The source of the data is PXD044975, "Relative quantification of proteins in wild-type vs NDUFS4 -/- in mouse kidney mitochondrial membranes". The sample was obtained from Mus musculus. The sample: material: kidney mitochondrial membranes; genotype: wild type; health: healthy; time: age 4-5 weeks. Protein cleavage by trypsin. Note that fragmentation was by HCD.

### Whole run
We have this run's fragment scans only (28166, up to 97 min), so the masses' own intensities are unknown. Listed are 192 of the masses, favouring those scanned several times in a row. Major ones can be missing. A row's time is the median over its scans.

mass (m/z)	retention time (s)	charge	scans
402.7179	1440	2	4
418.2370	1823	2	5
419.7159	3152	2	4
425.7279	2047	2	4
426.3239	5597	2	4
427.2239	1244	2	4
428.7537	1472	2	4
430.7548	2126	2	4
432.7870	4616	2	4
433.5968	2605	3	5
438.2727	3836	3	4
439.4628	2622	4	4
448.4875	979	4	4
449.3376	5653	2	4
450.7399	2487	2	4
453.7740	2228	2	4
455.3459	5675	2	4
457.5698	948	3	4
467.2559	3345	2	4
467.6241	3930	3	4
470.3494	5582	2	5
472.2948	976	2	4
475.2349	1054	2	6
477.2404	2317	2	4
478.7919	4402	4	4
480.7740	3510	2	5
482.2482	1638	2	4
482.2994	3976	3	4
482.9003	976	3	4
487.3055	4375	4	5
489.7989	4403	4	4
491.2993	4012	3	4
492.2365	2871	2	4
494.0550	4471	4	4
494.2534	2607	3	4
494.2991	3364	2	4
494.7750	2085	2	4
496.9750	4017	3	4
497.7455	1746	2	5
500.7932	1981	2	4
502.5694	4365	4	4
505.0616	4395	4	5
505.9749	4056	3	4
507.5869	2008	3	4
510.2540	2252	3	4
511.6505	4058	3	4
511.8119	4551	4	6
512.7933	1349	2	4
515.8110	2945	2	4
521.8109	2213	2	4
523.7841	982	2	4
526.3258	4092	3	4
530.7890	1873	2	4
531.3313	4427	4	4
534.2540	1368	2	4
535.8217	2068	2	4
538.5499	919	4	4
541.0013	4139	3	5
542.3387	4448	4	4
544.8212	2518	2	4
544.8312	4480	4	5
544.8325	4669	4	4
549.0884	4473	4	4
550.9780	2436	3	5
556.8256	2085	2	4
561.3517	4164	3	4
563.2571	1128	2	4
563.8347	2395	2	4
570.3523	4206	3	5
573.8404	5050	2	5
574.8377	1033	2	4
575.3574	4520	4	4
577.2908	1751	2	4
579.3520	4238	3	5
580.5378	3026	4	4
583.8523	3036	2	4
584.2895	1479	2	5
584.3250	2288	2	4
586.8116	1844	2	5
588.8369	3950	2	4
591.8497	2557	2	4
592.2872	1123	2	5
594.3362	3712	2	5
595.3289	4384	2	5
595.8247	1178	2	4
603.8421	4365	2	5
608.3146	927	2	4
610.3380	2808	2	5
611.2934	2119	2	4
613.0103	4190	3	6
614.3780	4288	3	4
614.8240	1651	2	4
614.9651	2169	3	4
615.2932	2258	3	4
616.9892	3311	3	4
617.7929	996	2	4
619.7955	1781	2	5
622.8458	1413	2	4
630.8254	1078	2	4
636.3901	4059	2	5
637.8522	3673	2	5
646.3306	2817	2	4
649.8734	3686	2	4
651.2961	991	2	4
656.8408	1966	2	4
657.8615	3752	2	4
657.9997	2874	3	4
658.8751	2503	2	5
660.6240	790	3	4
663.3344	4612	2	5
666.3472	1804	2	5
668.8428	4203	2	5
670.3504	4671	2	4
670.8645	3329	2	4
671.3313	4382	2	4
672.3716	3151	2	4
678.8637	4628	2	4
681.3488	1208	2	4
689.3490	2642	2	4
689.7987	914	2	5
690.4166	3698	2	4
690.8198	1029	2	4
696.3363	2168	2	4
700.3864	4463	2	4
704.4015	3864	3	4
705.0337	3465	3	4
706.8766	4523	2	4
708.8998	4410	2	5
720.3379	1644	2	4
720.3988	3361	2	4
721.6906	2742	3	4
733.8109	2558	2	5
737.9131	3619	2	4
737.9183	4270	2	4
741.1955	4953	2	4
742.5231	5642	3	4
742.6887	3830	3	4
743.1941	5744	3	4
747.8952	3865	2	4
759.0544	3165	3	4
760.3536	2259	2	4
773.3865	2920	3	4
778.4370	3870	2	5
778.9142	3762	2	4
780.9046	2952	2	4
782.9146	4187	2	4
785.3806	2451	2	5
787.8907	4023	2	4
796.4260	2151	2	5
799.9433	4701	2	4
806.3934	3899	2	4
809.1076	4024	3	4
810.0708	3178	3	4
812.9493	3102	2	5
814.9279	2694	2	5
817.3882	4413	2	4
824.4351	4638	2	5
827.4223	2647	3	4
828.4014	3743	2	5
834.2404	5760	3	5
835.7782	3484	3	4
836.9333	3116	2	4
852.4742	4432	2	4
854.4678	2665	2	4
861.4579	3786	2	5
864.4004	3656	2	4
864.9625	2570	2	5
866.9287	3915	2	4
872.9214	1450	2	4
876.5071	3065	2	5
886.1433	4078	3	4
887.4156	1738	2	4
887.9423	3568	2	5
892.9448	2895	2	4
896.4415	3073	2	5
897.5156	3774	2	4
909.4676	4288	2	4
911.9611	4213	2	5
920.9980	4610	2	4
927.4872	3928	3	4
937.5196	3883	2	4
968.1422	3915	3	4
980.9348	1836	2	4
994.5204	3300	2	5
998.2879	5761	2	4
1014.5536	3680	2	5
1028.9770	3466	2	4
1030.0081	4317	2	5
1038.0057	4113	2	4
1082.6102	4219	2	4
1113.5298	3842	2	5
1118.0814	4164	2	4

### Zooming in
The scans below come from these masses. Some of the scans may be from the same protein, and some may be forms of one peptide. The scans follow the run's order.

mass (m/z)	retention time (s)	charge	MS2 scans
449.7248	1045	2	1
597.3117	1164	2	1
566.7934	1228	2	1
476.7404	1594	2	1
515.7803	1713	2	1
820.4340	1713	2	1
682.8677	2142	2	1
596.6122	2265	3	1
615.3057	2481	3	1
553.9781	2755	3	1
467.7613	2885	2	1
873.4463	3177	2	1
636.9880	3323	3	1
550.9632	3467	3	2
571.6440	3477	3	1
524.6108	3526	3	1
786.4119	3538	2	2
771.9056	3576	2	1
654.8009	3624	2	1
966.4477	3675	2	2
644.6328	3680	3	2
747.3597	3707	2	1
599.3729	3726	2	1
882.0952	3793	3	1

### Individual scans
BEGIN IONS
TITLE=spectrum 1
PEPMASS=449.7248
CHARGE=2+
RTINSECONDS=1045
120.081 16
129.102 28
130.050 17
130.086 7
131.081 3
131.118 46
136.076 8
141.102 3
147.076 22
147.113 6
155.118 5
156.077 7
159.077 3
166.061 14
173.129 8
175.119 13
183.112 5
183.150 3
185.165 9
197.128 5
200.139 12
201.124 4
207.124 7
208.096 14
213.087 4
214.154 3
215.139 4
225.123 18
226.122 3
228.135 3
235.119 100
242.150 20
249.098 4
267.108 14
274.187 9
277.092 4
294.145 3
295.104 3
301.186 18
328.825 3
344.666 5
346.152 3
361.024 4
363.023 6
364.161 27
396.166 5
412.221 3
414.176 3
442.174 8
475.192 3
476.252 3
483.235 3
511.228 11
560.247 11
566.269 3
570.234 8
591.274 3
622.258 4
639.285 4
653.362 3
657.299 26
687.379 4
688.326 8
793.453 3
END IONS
Rank 1: LQPHEFQ - probable, 95%
Protein: Dihydrolipoyllysine-residue acetyltransferase component of pyruvate dehydrogenase complex, mitochondrial (Dlat, Q8BMF4)
Identified fragments:
364.16  int PHE
657.30  y5+
147.08  y1+
242.15  b2+
225.12  b2-NH3+
130.05  y1-NH3+
120.08  imm. F
560.25  y4+
511.23  int PHEF
396.17  int HEF-H2O
639.29  y5-H2O+
294.15  y2+
414.18  int HEF
214.15  a2+
346.15  int PHE-H2O

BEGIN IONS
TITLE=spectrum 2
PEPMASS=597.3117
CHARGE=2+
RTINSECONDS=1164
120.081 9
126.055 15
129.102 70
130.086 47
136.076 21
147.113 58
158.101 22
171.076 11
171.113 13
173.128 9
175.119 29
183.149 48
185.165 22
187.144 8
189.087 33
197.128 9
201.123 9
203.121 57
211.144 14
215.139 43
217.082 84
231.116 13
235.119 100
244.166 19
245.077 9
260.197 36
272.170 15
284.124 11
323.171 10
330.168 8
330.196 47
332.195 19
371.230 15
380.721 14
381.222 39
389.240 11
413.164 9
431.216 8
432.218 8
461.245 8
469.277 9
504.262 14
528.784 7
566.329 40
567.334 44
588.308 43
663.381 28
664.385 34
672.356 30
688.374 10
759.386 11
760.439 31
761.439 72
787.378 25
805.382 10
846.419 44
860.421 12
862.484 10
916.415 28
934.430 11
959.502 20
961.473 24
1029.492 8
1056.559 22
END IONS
Rank 1: HPLSSPADEIK - secure, 99%
Protein: Aminopeptidase N (Anpep, P97449)
Identified fragments:
235.12  b2+
129.10  y1-H2O+
147.11  y1+
130.09  y1-NH3+
330.20  b3-H2O+
846.42  y8+
588.31  precursor-H2O++
260.20  y2+
672.36  y6+
916.42  b9-H2O+
787.38  b8-H2O+
1056.56  y10+
959.50  y9+
371.23  y3-H2O+
504.26  y4+
284.12  int PAD
934.43  b9+
759.39  y7+
389.24  y3+
805.38  b8+
413.16  int PADE
1029.49  b10-H2O+
528.78  y10++

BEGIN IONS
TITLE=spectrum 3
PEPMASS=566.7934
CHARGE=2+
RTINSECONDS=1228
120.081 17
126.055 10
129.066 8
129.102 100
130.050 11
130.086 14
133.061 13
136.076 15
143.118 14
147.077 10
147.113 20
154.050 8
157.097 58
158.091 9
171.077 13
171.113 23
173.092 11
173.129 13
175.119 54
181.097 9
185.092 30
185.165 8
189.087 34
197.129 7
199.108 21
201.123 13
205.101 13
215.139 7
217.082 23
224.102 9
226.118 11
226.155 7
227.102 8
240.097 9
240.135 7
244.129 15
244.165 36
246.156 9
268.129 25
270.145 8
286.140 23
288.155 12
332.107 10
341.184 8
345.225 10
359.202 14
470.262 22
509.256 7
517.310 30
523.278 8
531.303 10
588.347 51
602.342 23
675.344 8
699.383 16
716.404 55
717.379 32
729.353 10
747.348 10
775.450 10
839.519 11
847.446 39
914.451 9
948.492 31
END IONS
Rank 1: SPTMQAGTIAR - secure, 99%
Protein: Dihydrolipoyllysine-residue acetyltransferase component of pyruvate dehydrogenase complex, mitochondrial (Dlat, Q8BMF4)
Identified fragments:
157.10  a2+
716.40  y7+
175.12  y1+
588.35  y6+
847.45  y8+
948.49  y9+
185.09  b2+
517.31  y5+
268.13  b3-H2O+
286.14  b3+
699.38  y7-NH3+
158.09  y1-NH3+
246.16  y2+
523.28  y10++

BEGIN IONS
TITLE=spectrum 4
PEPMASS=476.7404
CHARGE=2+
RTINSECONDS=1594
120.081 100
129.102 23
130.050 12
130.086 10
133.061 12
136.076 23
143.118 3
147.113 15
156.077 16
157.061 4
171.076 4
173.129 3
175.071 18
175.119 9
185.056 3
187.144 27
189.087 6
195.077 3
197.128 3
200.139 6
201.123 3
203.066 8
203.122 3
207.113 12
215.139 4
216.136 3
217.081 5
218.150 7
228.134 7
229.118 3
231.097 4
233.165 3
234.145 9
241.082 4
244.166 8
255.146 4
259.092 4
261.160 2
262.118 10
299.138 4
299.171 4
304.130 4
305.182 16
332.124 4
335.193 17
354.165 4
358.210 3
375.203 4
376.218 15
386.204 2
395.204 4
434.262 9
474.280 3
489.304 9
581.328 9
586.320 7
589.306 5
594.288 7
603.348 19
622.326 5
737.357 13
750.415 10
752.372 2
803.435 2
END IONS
Rank 1: DSFNLASAK - secure, 99%
Protein: Aminopeptidase N (Anpep, P97449)
Identified fragments:
120.08  imm. F
129.10  y1-H2O+
603.35  y6+
175.07  a2+
305.18  y3+
147.11  y1+
376.22  y4+
750.42  y7+
130.09  y1-NH3+
262.12  int FN
489.30  y5+
203.07  b2+
218.15  y2+
586.32  y6-NH3+
228.13  int NL
200.14  y2-H2O+
332.12  b3-H2O+
375.20  int FNL
299.17  int NLA
201.12  y2-NH3+
185.06  b2-H2O+
358.21  y4-H2O+
386.20  int NLAS

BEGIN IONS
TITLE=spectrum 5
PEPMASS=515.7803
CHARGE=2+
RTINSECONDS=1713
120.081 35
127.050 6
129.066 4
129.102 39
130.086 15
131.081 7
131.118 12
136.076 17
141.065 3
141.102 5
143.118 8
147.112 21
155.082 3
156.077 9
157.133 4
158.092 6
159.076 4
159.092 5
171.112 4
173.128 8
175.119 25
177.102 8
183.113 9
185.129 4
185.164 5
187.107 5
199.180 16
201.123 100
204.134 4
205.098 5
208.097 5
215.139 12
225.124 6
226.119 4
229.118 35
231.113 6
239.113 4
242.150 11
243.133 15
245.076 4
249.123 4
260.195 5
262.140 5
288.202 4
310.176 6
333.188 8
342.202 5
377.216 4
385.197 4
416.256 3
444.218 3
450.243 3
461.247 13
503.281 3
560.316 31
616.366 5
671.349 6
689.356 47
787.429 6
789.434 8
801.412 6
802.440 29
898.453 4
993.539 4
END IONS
Rank 1: DLIEVQSAR - secure, 99%
Protein: Peroxisomal acyl-coenzyme A oxidase 3 (Acox3, Q9EPL9)
Identified fragments:
201.12  a2+
689.36  y6+
229.12  b2+
560.32  y5+
802.44  y7+
175.12  y1+
243.13  int IE
461.25  y4+
215.14  int IE-CO
333.19  y3+
131.08  int SA-CO
158.09  y1-NH3+
225.12  int IE-H2O
671.35  y6-H2O+
342.20  b3+
159.08  int SA
444.22  y4-NH3+
141.07  int SA-H2O

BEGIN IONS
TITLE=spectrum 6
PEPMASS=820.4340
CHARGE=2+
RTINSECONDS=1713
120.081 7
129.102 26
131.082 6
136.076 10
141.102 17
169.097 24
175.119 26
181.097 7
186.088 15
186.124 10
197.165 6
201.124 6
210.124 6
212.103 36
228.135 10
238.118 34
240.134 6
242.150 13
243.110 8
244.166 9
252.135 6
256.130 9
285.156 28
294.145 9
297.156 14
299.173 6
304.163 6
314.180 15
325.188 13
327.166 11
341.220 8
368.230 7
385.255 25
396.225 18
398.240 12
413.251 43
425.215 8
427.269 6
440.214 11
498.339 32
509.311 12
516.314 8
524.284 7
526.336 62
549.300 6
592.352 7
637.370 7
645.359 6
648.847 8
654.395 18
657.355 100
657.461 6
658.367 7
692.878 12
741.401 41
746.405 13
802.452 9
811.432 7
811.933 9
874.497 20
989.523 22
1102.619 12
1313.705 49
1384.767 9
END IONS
Rank 1: GTPAPNIDKTELVER - secure, 99%
Protein: Aminopeptidase N (Anpep, P97449)
Identified fragments:
657.36  y11++
1313.71  y11+
741.40  y13++
212.10  int PN
238.12  b3-H2O+
175.12  y1+
169.10  int PA
989.52  y8+
874.50  y7+
396.23  int APNI
141.10  int PA-CO
746.41  y6+
325.19  int PNI
1102.62  y9+
692.88  y12++
440.21  int PNID
327.17  b4+
228.14  a3+
256.13  b3+
1384.77  y12+
811.93  precursor-NH3++
648.85  y11-NH3++
516.31  y4+
811.43  precursor-H2O++
304.16  y2+
131.08  a2+
299.17  a4+
645.36  y5+

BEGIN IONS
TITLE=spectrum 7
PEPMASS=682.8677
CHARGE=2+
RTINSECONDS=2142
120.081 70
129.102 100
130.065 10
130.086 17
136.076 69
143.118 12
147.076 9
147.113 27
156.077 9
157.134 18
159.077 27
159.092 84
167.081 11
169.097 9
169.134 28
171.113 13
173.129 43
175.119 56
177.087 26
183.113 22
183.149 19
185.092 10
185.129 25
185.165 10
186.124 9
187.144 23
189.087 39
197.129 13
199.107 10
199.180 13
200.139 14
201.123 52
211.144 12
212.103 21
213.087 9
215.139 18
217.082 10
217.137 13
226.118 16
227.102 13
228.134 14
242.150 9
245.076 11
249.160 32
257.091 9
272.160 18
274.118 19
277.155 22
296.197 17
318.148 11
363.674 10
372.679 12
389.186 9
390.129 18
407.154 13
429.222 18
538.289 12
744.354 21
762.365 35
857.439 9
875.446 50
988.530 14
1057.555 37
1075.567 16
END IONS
Rank 1: KQDTTSTIISIAS - probable, 90%
Protein: Aminopeptidase N (Anpep, P97449)
Identified fragments:
875.45  b8+
1057.56  b10-H2O+
762.37  b7+
159.08  y2-H2O+
177.09  y2+
744.35  b7-H2O+
429.22  b8-H2O++
272.16  y3-H2O+
1075.57  b10+
988.53  b9+
538.29  b10++
372.68  b7-H2O++
857.44  b8-H2O+

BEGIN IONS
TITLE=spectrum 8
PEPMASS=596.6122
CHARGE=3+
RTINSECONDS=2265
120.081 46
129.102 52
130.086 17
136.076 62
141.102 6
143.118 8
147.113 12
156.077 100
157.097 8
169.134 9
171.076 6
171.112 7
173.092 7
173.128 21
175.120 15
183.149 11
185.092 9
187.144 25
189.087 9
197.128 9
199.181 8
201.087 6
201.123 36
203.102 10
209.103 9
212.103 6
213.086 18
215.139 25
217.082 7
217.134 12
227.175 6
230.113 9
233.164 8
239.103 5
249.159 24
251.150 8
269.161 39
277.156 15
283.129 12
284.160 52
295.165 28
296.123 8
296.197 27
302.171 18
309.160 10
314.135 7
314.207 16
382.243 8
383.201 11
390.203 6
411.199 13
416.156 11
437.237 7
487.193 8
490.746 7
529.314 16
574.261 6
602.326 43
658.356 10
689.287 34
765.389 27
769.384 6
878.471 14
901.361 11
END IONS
Rank 1: TTAHYDPDTQEFILH - secure, 99%
Protein: Peroxisomal acyl-coenzyme A oxidase 3 (Acox3, Q9EPL9)
Identified fragments:
156.08  y1+
136.08  imm. Y
120.08  imm. F
269.16  y2+
689.29  b6+
529.31  y4+
411.20  b4+
901.36  b8+
383.20  a4+
416.16  int HYD
203.10  b2+
658.36  y5+
185.09  b2-H2O+
487.19  int AHYD
382.24  y3+
296.12  int PDT-H2O
251.15  y2-H2O+
314.14  int PDT
574.26  b5+
390.20  int EFI
769.38  y6-NH3+

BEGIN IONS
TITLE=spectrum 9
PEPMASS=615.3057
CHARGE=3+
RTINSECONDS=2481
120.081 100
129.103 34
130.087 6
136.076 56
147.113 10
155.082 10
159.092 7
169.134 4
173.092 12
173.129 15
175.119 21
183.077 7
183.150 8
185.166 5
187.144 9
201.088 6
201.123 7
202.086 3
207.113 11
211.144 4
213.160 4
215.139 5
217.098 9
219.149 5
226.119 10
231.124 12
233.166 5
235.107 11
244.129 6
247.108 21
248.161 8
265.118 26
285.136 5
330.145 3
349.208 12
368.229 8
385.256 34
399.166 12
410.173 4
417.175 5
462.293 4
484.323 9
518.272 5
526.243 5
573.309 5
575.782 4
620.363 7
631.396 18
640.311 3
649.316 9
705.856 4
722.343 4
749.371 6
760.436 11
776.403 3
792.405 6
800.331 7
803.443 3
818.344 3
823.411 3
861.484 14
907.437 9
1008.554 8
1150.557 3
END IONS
Rank 1: EYYDKHFTEFVPLR - secure, 99%
Protein: V-type proton ATPase catalytic subunit A (Atp6v1a, P50516)
Identified fragments:
120.08  imm. F
136.08  imm. Y
385.26  y3+
265.12  a2+
175.12  y1+
631.40  y5+
861.48  y7+
760.44  y6+
484.32  y4+
368.23  y3-NH3+
1008.55  y8+
183.15  int PL-CO
244.13  int DK
573.31  y9++
285.14  int HF
211.14  int PL
410.17  b6-NH3++
818.34  b6-H2O+
776.40  y12++

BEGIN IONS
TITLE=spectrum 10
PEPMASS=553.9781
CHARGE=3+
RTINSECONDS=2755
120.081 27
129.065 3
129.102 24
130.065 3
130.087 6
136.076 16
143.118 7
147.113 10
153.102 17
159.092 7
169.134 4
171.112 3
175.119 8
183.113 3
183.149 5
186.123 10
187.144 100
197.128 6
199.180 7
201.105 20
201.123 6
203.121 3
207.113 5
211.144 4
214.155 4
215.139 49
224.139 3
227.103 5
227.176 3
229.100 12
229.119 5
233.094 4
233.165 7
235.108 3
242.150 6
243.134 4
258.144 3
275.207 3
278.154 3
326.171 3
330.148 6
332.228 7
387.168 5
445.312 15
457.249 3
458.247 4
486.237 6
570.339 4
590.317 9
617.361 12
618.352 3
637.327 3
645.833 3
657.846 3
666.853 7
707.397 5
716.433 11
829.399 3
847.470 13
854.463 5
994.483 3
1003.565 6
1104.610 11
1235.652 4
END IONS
Rank 1: TLLPMTGVMVGDIGKK - secure, 99%
Protein: Peroxisomal acyl-coenzyme A oxidase 3 (Acox3, Q9EPL9)
Identified fragments:
187.14  a2+
215.14  b2+
129.10  y1-H2O+
201.11  int PM-CO
445.31  y4+
847.47  y8+
617.36  y6+
229.10  int PM
716.43  y7+
1104.61  y11+
186.12  int GK
147.11  y1+
143.12  int IG-CO
666.85  y13++
199.18  int LL-CO
332.23  y3+
130.09  y1-NH3+
330.15  int PMT
1003.57  y10+
201.12  int DI-CO
486.24  int PMTGV
197.13  b2-H2O+
183.15  int LP-CO
387.17  int PMTG
229.12  int DI
211.14  int LP
1235.65  y12+
233.09  int MT
171.11  int IG
227.18  int LL
657.85  y13-H2O++
258.14  int TGV
275.21  y2+
Probable co-eluting peptide: AGLLEPEVFHLNPAR, 3+, precursor 554.97. Ions: b2+ 129.07, y1+ 175.12, b3+ 242.15, y4+ 457.25, y5+ 570.34, y6+ 707.40, y7+ 854.46

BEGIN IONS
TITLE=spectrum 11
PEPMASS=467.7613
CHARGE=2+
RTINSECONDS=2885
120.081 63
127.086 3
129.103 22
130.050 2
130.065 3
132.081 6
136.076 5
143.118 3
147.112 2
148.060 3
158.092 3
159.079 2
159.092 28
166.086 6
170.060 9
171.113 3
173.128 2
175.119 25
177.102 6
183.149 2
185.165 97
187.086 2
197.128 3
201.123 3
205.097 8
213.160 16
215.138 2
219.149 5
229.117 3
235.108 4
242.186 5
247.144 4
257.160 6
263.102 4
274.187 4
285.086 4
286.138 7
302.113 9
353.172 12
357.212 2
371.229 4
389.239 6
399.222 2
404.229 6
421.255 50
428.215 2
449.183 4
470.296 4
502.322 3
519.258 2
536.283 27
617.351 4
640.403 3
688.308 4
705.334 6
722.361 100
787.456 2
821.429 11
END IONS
Rank 1: LVWDFVR - secure, 99%
Protein: Aminopeptidase N (Anpep, P97449)
Identified fragments:
722.36  y5+
185.17  a2+
120.08  imm. F
421.26  y3+
159.09  imm. W
536.28  y4+
175.12  y1+
213.16  b2+
353.17  y5-NH3++
821.43  y6+
302.11  int WD
404.23  y3-NH3+
257.16  y2-NH3+
705.33  y5-NH3+
219.15  int FV-CO
449.18  int WDF
247.14  int FV
263.10  int DF
274.19  y2+
235.11  int DF-CO
158.09  y1-NH3+
519.26  y4-NH3+

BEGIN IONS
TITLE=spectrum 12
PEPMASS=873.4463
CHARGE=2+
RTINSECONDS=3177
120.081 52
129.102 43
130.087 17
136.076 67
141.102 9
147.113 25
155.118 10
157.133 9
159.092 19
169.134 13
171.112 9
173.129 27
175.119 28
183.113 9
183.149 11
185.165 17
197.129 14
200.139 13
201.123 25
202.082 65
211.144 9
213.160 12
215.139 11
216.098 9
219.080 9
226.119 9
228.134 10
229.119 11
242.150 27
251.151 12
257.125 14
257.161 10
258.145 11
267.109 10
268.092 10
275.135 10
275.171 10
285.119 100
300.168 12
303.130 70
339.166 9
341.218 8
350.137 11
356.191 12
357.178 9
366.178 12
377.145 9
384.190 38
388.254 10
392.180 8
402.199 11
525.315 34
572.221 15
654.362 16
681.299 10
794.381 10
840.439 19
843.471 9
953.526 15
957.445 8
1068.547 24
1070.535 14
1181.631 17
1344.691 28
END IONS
Rank 1: SNTVYLDLWEHLQK - secure, 99%
Protein: Aminopeptidase N (Anpep, P97449)
Identified fragments:
285.12  b3-H2O+
303.13  b3+
136.08  imm. Y
202.08  b2+
129.10  y1-H2O+
384.19  b4-H2O+
525.32  y4+
1344.69  y10+
173.13  int TV-CO
242.15  int LQ
147.11  y1+
201.12  int TV
1068.55  y8+
840.44  y6+
159.09  imm. W
130.09  y1-NH3+
1181.63  y9+
654.36  y5+
953.53  y7+
300.17  int LW
251.15  int HL
229.12  int LD
258.15  y2-NH3+
402.20  b4+
267.11  int EH
257.16  y2-H2O+
275.17  y2+
388.25  y3+
275.14  a3+
216.10  int NT
183.11  int TV-H2O
392.18  int YLD

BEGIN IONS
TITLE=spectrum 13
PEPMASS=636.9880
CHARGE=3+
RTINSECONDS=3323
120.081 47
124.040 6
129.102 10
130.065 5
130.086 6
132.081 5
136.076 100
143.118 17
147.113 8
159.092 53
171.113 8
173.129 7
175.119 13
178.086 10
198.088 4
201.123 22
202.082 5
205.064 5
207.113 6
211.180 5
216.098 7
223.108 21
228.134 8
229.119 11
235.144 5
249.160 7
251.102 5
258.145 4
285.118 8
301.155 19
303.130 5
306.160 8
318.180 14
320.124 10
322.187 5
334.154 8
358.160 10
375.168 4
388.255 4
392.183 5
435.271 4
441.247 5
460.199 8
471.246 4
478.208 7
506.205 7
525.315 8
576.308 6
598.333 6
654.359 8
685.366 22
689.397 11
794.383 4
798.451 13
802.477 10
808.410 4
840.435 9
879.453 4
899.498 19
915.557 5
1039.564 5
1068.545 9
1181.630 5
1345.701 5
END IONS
Relative to scan 12, the neutral mass is about 163.06 Da heavier. The peaks in common include that scan's y1+, y3+, y4+, y5+, y6+, y8+ and y9+.
Rank 1: YSNTVYLDLWEHLQK - secure, 98%
Protein: Aminopeptidase N (Anpep, P97449)
Identified fragments:
136.08  imm. Y
159.09  imm. W
223.11  a2+
129.10  y1-H2O+
840.44  y6+
1068.55  y8+
285.12  int SNT-H2O
525.32  y4+
147.11  y1+
654.36  y5+
130.09  y1-NH3+
392.18  int YLD
251.10  b2+
1181.63  y9+
303.13  int SNT
258.15  y2-NH3+
388.26  y3+

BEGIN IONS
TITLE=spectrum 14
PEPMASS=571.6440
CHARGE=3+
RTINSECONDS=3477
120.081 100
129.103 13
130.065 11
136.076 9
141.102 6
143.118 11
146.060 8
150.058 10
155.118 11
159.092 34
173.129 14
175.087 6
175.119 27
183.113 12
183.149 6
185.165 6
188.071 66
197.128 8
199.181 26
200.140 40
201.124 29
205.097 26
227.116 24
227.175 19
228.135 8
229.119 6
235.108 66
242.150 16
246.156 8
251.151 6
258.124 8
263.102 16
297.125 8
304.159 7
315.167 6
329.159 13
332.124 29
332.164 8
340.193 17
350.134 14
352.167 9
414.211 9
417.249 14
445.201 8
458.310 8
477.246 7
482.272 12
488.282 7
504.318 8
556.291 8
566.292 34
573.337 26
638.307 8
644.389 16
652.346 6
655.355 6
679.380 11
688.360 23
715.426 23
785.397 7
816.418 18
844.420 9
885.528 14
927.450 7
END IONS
Rank 1: NLWAAVLQQN(deam)GVLER with an M+1 precursor - favoured, 75%
Protein: Peroxisomal acyl-coenzyme A oxidase 3 (Acox3, Q9EPL9), if the peptide is right
Identified fragments:
200.14  a2+
159.09  imm. W
175.12  y1+
573.34  y5+
688.36  y6+
816.42  y7+
242.15  int AAV
417.25  y3+
329.16  int WAA
414.21  b3+
556.29  b5+
228.14  b2+
927.45  y8-NH3+
304.16  y2+
655.36  b6+

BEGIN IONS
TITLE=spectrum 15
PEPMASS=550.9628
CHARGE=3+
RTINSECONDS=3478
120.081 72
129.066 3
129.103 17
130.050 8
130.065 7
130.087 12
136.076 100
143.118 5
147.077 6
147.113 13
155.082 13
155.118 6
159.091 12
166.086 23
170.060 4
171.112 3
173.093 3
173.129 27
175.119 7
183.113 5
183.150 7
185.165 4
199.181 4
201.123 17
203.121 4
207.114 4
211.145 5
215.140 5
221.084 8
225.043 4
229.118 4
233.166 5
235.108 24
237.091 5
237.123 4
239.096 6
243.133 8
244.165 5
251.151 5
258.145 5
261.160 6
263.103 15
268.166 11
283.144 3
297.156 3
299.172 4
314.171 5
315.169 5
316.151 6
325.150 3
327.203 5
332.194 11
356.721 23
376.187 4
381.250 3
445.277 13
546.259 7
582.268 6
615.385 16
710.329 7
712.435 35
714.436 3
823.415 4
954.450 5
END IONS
Rank 1: TVDFLEAYPGILGQK - secure, 99%
Protein: Peroxisomal acyl-coenzyme A oxidase 3 (Acox3, Q9EPL9)
Identified fragments:
136.08  imm. Y
120.08  imm. F
712.44  y7+
173.13  a2+
235.11  int AY
356.72  y7++
129.10  y1-H2O+
201.12  b2+
615.39  y6+
263.10  int DF
445.28  y4+
155.08  int PG
147.11  y1+
130.09  y1-NH3+
332.19  y3+
268.17  int PGI
243.13  int LE
261.16  int FL
316.15  b3+
233.17  int FL-CO
143.12  int GI-CO
258.15  y2-NH3+
215.14  int LE-CO
314.17  int LEA
315.17  y3-NH3+
183.11  b2-H2O+
207.11  int AY-CO
376.19  int DFL
299.17  int LGQ
171.11  int GI
381.25  int PGIL

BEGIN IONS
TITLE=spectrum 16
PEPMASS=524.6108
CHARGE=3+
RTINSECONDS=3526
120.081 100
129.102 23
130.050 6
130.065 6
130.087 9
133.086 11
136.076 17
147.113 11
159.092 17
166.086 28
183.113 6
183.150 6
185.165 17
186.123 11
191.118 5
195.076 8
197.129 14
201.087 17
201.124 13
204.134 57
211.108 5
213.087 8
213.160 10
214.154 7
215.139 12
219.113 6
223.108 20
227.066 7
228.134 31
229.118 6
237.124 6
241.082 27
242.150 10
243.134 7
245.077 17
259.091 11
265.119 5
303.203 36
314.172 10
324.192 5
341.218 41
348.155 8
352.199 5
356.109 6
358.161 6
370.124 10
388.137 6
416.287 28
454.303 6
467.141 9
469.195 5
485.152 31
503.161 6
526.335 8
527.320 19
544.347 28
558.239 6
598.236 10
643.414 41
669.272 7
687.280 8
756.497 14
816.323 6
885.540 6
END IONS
Rank 1: EEEDLAEIVQLVGK - secure, 99%
Protein: V-type proton ATPase catalytic subunit A (Atp6v1a, P50516)
Identified fragments:
204.13  y2+
643.41  y6+
341.22  int IVQ
303.20  y3+
485.15  b4-H2O+
544.35  y5+
416.29  y4+
241.08  b2-H2O+
129.10  y1-H2O+
527.32  y5-NH3+
756.50  y7+
147.11  y1+
259.09  b2+
186.12  y2-H2O+
598.24  b5-H2O+
370.12  b3-H2O+
314.17  int LAE
130.09  y1-NH3+
687.28  b6+
669.27  b6-H2O+
358.16  int EDL
816.32  b7+
885.54  y8+
454.30  int IVQL
388.14  b3+
503.16  b4+

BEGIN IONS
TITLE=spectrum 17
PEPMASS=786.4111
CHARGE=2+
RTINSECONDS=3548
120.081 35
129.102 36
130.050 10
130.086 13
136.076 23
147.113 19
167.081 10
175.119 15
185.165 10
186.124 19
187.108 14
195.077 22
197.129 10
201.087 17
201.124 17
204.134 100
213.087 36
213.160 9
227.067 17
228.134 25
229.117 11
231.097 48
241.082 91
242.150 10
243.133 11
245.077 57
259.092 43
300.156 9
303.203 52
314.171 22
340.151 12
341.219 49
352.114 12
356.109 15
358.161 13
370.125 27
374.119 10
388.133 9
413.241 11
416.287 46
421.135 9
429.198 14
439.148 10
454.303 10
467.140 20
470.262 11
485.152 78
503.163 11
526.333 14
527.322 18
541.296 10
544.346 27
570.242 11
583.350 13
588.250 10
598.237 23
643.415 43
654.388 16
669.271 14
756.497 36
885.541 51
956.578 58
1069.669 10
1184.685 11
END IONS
Same neutral mass as scan 16, at another charge and at about the same time. Shared peaks include that scan's y1+, y2+, y3+, y4+, y5+, y6+, y7+ and y8+.
Rank 1: EEEDLAEIVQLVGK - secure, 99%
Protein: V-type proton ATPase catalytic subunit A (Atp6v1a, P50516)
Identified fragments:
204.13  y2+
241.08  b2-H2O+
485.15  b4-H2O+
956.58  y9+
245.08  int ED
303.20  y3+
885.54  y8+
341.22  int IVQ
231.10  a2+
416.29  y4+
643.42  y6+
259.09  b2+
756.50  y7+
129.10  y1-H2O+
544.35  y5+
370.13  b3-H2O+
228.13  int VQ
598.24  b5-H2O+
314.17  int LAE
186.12  y2-H2O+
147.11  y1+
527.32  y5-NH3+
201.12  int DL-CO
227.07  int ED-H2O
201.09  int AE
356.11  int EED-H2O
669.27  b6-H2O+
429.20  int EDLA
187.11  y2-NH3+
526.33  y10-H2O++
130.09  y1-NH3+
358.16  int EDL
340.15  int EDL-H2O
229.12  int DL
470.26  int EIVQ
503.16  b4+
1184.69  y11+
243.13  int EI
413.24  int AEIV
185.17  int IV-CO
454.30  int IVQL
242.15  int QL
374.12  int EED
1069.67  y10+
213.16  int IV
300.16  int DLA
388.13  b3+

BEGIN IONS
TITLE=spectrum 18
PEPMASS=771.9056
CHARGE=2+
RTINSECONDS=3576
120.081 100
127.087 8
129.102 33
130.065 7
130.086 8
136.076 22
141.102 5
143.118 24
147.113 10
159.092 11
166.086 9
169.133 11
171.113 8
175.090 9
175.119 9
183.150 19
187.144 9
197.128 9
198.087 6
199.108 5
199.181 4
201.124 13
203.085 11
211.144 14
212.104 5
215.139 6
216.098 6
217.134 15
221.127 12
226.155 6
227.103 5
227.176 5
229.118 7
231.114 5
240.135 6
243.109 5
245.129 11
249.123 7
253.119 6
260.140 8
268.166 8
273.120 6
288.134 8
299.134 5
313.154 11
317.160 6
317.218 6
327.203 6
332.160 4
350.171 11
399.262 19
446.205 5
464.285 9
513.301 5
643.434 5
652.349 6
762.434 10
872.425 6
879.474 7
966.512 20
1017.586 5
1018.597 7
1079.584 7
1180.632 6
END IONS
Rank 1: GGTFTISNLGMFGIK - secure, 99%
Protein: Dihydrolipoyllysine-residue acetyltransferase component of pyruvate dehydrogenase complex, mitochondrial (Dlat, Q8BMF4)
Identified fragments:
120.08  imm. F
129.10  y1-H2O+
966.51  y9+
350.17  int TFT
147.11  y1+
464.29  y4+
130.09  y1-NH3+
1079.58  y10+
879.47  y8+
216.10  b3+
317.22  y3+
652.35  y6+
198.09  b3-H2O+
1180.63  y11+
446.21  b5-H2O+
332.16  int TFT-H2O

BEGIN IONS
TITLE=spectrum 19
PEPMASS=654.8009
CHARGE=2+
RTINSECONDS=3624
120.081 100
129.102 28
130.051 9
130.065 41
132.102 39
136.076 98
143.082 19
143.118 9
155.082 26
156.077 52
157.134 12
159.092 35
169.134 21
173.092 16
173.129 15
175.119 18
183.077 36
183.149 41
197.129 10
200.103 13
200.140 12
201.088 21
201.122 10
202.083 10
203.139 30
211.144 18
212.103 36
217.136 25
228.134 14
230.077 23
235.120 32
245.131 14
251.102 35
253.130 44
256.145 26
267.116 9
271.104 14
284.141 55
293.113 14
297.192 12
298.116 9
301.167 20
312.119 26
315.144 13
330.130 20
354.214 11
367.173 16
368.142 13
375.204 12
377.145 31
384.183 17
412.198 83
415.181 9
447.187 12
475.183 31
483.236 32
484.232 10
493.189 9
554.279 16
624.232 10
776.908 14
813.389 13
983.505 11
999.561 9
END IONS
Rank 1: EAEYMPWQAAL - secure, 99%
Protein: Aminopeptidase N (Anpep, P97449)
Identified fragments:
136.08  imm. Y
412.20  int PWQ
132.10  y1+
183.08  b2-H2O+
159.09  imm. W
483.24  int PWQA
475.18  b4-H2O+
203.14  y2+
312.12  b3-H2O+
201.09  b2+
330.13  b3+
173.09  a2+
624.23  b5+
415.18  int MPW
493.19  b4+

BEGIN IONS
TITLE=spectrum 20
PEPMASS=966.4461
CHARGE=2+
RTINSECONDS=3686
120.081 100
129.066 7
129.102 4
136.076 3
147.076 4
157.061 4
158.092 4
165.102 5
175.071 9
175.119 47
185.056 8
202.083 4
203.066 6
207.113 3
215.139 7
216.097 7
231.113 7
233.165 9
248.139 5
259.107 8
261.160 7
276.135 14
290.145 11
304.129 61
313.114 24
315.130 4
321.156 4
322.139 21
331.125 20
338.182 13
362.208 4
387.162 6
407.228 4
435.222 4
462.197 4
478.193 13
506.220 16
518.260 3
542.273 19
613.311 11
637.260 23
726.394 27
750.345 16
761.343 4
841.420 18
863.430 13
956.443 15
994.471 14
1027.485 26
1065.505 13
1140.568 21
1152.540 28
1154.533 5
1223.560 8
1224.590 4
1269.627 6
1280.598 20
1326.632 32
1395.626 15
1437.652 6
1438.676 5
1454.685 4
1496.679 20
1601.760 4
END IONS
Rank 1: DSQFQGELADDLAGFYR - secure, 99%
Protein: Aminopeptidase N (Anpep, P97449)
Identified fragments:
120.08  imm. F
175.12  y1+
1326.63  y12+
726.39  y6+
1027.49  y9+
313.11  b3-H2O+
1140.57  y10+
331.13  b3+
542.27  y4+
841.42  y7+
956.44  y8+
276.14  int QF
478.19  b4+
338.18  y2+
613.31  y5+
175.07  a2+
185.06  b2-H2O+
216.10  int SQ
129.07  int AG
1437.65  y13-NH3+
203.07  b2+
248.14  int QF-CO
1601.76  y14+
315.13  int QGE
321.16  y2-NH3+
1454.69  y13+
158.09  y1-NH3+
462.20  int FQGE
136.08  imm. Y

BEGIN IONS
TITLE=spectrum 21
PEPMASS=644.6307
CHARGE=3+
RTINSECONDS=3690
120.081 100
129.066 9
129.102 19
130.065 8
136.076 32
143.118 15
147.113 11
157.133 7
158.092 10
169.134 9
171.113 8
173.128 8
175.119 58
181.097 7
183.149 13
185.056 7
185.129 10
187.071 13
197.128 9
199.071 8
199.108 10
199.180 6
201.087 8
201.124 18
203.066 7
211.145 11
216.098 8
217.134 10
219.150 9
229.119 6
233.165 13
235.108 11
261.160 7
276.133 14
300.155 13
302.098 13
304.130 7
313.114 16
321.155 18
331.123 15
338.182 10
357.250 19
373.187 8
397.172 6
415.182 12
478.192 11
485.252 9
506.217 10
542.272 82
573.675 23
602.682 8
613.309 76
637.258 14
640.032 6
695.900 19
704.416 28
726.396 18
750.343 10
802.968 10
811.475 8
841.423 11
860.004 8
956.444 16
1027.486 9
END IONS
Same neutral mass as scan 20, at another charge and at about the same time. Recurring here: scan 20's y1+, y2+, y4+, y5+, y6+, y7+, y8+ and y9+.
Rank 1: DSQFQGELADDLAGFYR - secure, 99%
Protein: Aminopeptidase N (Anpep, P97449)
Identified fragments:
120.08  imm. F
542.27  y4+
613.31  y5+
175.12  y1+
136.08  imm. Y
726.40  y6+
201.12  int DL-CO
321.16  y2-NH3+
313.11  b3-H2O+
956.44  y8+
331.12  b3+
276.13  int QF
300.16  int GEL
302.10  int ADD
187.07  int GE
415.18  int LADD
841.42  y7+
478.19  b4+
185.13  int LA
158.09  y1-NH3+
338.18  y2+
1027.49  y9+
485.25  y3+
129.07  int AG
216.10  int SQ
157.13  int LA-CO
203.07  b2+
185.06  b2-H2O+
229.12  int DL

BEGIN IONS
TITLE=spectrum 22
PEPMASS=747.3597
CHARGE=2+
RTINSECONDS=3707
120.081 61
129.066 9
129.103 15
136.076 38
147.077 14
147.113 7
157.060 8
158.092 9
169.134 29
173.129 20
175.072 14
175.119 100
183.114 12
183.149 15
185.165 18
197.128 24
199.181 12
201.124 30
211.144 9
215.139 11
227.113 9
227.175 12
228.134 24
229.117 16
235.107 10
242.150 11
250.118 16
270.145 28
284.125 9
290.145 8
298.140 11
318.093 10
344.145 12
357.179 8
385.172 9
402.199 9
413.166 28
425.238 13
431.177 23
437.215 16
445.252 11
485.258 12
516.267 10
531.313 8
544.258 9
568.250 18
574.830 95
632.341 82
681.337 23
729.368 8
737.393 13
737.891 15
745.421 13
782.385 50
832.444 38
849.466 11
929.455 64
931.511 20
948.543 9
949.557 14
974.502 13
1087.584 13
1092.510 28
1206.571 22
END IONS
Rank 1: SSLNYFTLMFDR - secure, 99%
Protein: Aminopeptidase N (Anpep, P97449)
Identified fragments:
175.12  y1+
929.46  y7+
120.08  imm. F
782.39  y6+
136.08  imm. Y
1092.51  y8+
270.15  b3-H2O+
681.34  y5+
1206.57  y9+
568.25  y4+
437.22  y3+
147.08  a2+
175.07  b2+
402.20  b4+
385.17  b4-NH3+
158.09  y1-NH3+
157.06  b2-H2O+
290.15  y2+

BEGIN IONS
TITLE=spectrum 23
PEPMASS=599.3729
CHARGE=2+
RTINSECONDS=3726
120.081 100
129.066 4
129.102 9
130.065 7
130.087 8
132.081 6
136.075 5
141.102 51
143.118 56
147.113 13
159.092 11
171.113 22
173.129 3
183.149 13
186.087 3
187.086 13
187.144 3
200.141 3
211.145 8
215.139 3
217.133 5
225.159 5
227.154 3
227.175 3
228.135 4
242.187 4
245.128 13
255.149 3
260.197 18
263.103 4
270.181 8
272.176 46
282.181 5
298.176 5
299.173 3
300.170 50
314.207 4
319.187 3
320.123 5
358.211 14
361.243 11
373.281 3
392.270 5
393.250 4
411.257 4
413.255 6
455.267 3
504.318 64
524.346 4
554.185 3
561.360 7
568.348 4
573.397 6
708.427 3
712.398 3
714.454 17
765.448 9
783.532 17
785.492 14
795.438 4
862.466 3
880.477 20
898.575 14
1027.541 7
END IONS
Rank 1: IWIAPIPFLK - secure, 99%
Protein: Aminopeptidase N (Anpep, P97449)
Identified fragments:
120.08  imm. F
504.32  y4+
300.17  b2+
272.18  a2+
260.20  y2+
714.45  y6+
785.49  y7+
898.58  y8+
358.21  int IPF
245.13  int PF
147.11  y1+
183.15  int PI-CO
159.09  imm. W
129.10  y1-H2O+
211.15  int PI
130.09  y1-NH3+
413.26  b3+
217.13  int PF-CO
282.18  int IAP
393.25  y7++
242.19  y2-H2O+
568.35  int PIPFL
455.27  int PIPF

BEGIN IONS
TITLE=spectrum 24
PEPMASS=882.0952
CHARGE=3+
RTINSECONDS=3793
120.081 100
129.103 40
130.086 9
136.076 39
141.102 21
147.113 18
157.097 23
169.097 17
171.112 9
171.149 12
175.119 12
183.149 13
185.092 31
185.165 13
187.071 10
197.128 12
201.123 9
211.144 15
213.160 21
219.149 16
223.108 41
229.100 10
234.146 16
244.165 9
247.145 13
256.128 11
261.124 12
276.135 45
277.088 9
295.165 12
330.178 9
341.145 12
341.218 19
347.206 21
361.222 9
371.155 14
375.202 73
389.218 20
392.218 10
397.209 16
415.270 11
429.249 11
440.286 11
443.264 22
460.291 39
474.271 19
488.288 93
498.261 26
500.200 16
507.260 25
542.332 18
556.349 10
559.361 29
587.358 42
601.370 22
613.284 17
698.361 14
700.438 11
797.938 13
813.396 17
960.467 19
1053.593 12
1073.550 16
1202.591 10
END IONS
Rank 1: SPADEIKTPDQIM(ox)ELFDSITYSK - secure, 99%
Protein: Aminopeptidase N (Anpep, P97449)
Identified fragments:
120.08  imm. F
129.10  y1-H2O+
136.08  imm. Y
185.09  b2+
498.26  y4+
157.10  a2+
960.47  y8+
147.11  y1+
613.28  b6+
813.40  y7+
500.20  b5+
1073.55  y9+
234.15  y2+
397.21  y3+
698.36  y6+
371.16  b4+
341.15  int PDQ
440.29  int IKTP
256.13  b3+
1202.59  y10+
130.09  y1-NH3+

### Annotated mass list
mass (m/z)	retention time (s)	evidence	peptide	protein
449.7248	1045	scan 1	LQPHEFQ	Dlat
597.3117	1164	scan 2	HPLSSPADEIK	Anpep
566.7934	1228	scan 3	SPTMQAGTIAR	Dlat
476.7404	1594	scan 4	DSFNLASAK	Anpep
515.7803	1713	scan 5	DLIEVQSAR	Acox3
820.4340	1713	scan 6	GTPAPNIDKTELVER	Anpep
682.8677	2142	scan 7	KQDTTSTIISIAS	Anpep
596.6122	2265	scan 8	TTAHYDPDTQEFILH	Acox3
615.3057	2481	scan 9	EYYDKHFTEFVPLR	Atp6v1a
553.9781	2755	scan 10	TLLPMTGVMVGDIGKK	Acox3
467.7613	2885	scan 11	LVWDFVR	Anpep
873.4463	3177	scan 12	SNTVYLDLWEHLQK	Anpep
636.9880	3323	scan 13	YSNTVYLDLWEHLQK	Anpep
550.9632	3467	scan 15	TVDFLEAYPGILGQK	Acox3
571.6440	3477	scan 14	NLWAAVLQQN(deam)GVLER with an M+1 precursor (uncertain)	Acox3, if the peptide is right
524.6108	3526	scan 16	EEEDLAEIVQLVGK	Atp6v1a
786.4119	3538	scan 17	EEEDLAEIVQLVGK	Atp6v1a
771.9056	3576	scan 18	GGTFTISNLGMFGIK	Dlat
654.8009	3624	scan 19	EAEYMPWQAAL	Anpep
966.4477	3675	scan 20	DSQFQGELADDLAGFYR	Anpep
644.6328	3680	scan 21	DSQFQGELADDLAGFYR	Anpep
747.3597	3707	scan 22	SSLNYFTLMFDR	Anpep
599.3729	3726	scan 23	IWIAPIPFLK	Anpep
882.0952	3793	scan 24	SPADEIKTPDQIM(ox)ELFDSITYSK	Anpep

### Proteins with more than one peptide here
- Scans 1, 3 and 18: 3 peptides of Dihydrolipoyllysine-residue acetyltransferase component of pyruvate dehydrogenase complex, mitochondrial (Dlat, Q8BMF4). These scans cover residues 99-109 and 548-569 of its 642 residues.
- Scans 2, 4, 6, 7, 11, 12, 13, 19, 20, 21, 22, 23 and 24: 12 peptides of Aminopeptidase N (Anpep, P97449). These scans cover residues 144-158, 179-195, 452-478, 508-522, 583-592, 663-671, 688-710, 855-867 and 874-880 of its 966 residues.
- Scans 5, 8, 10 and 15: 4 peptides of Peroxisomal acyl-coenzyme A oxidase 3 (Acox3, Q9EPL9). These scans cover residues 172-186, 235-250, 376-384 and 485-499 of its 700 residues. Scan 14 may belong here too.
- Scans 9, 16 and 17: 2 peptides of V-type proton ATPase catalytic subunit A (Atp6v1a, P50516). These scans cover residues 463-476 and 485-498 of its 617 residues.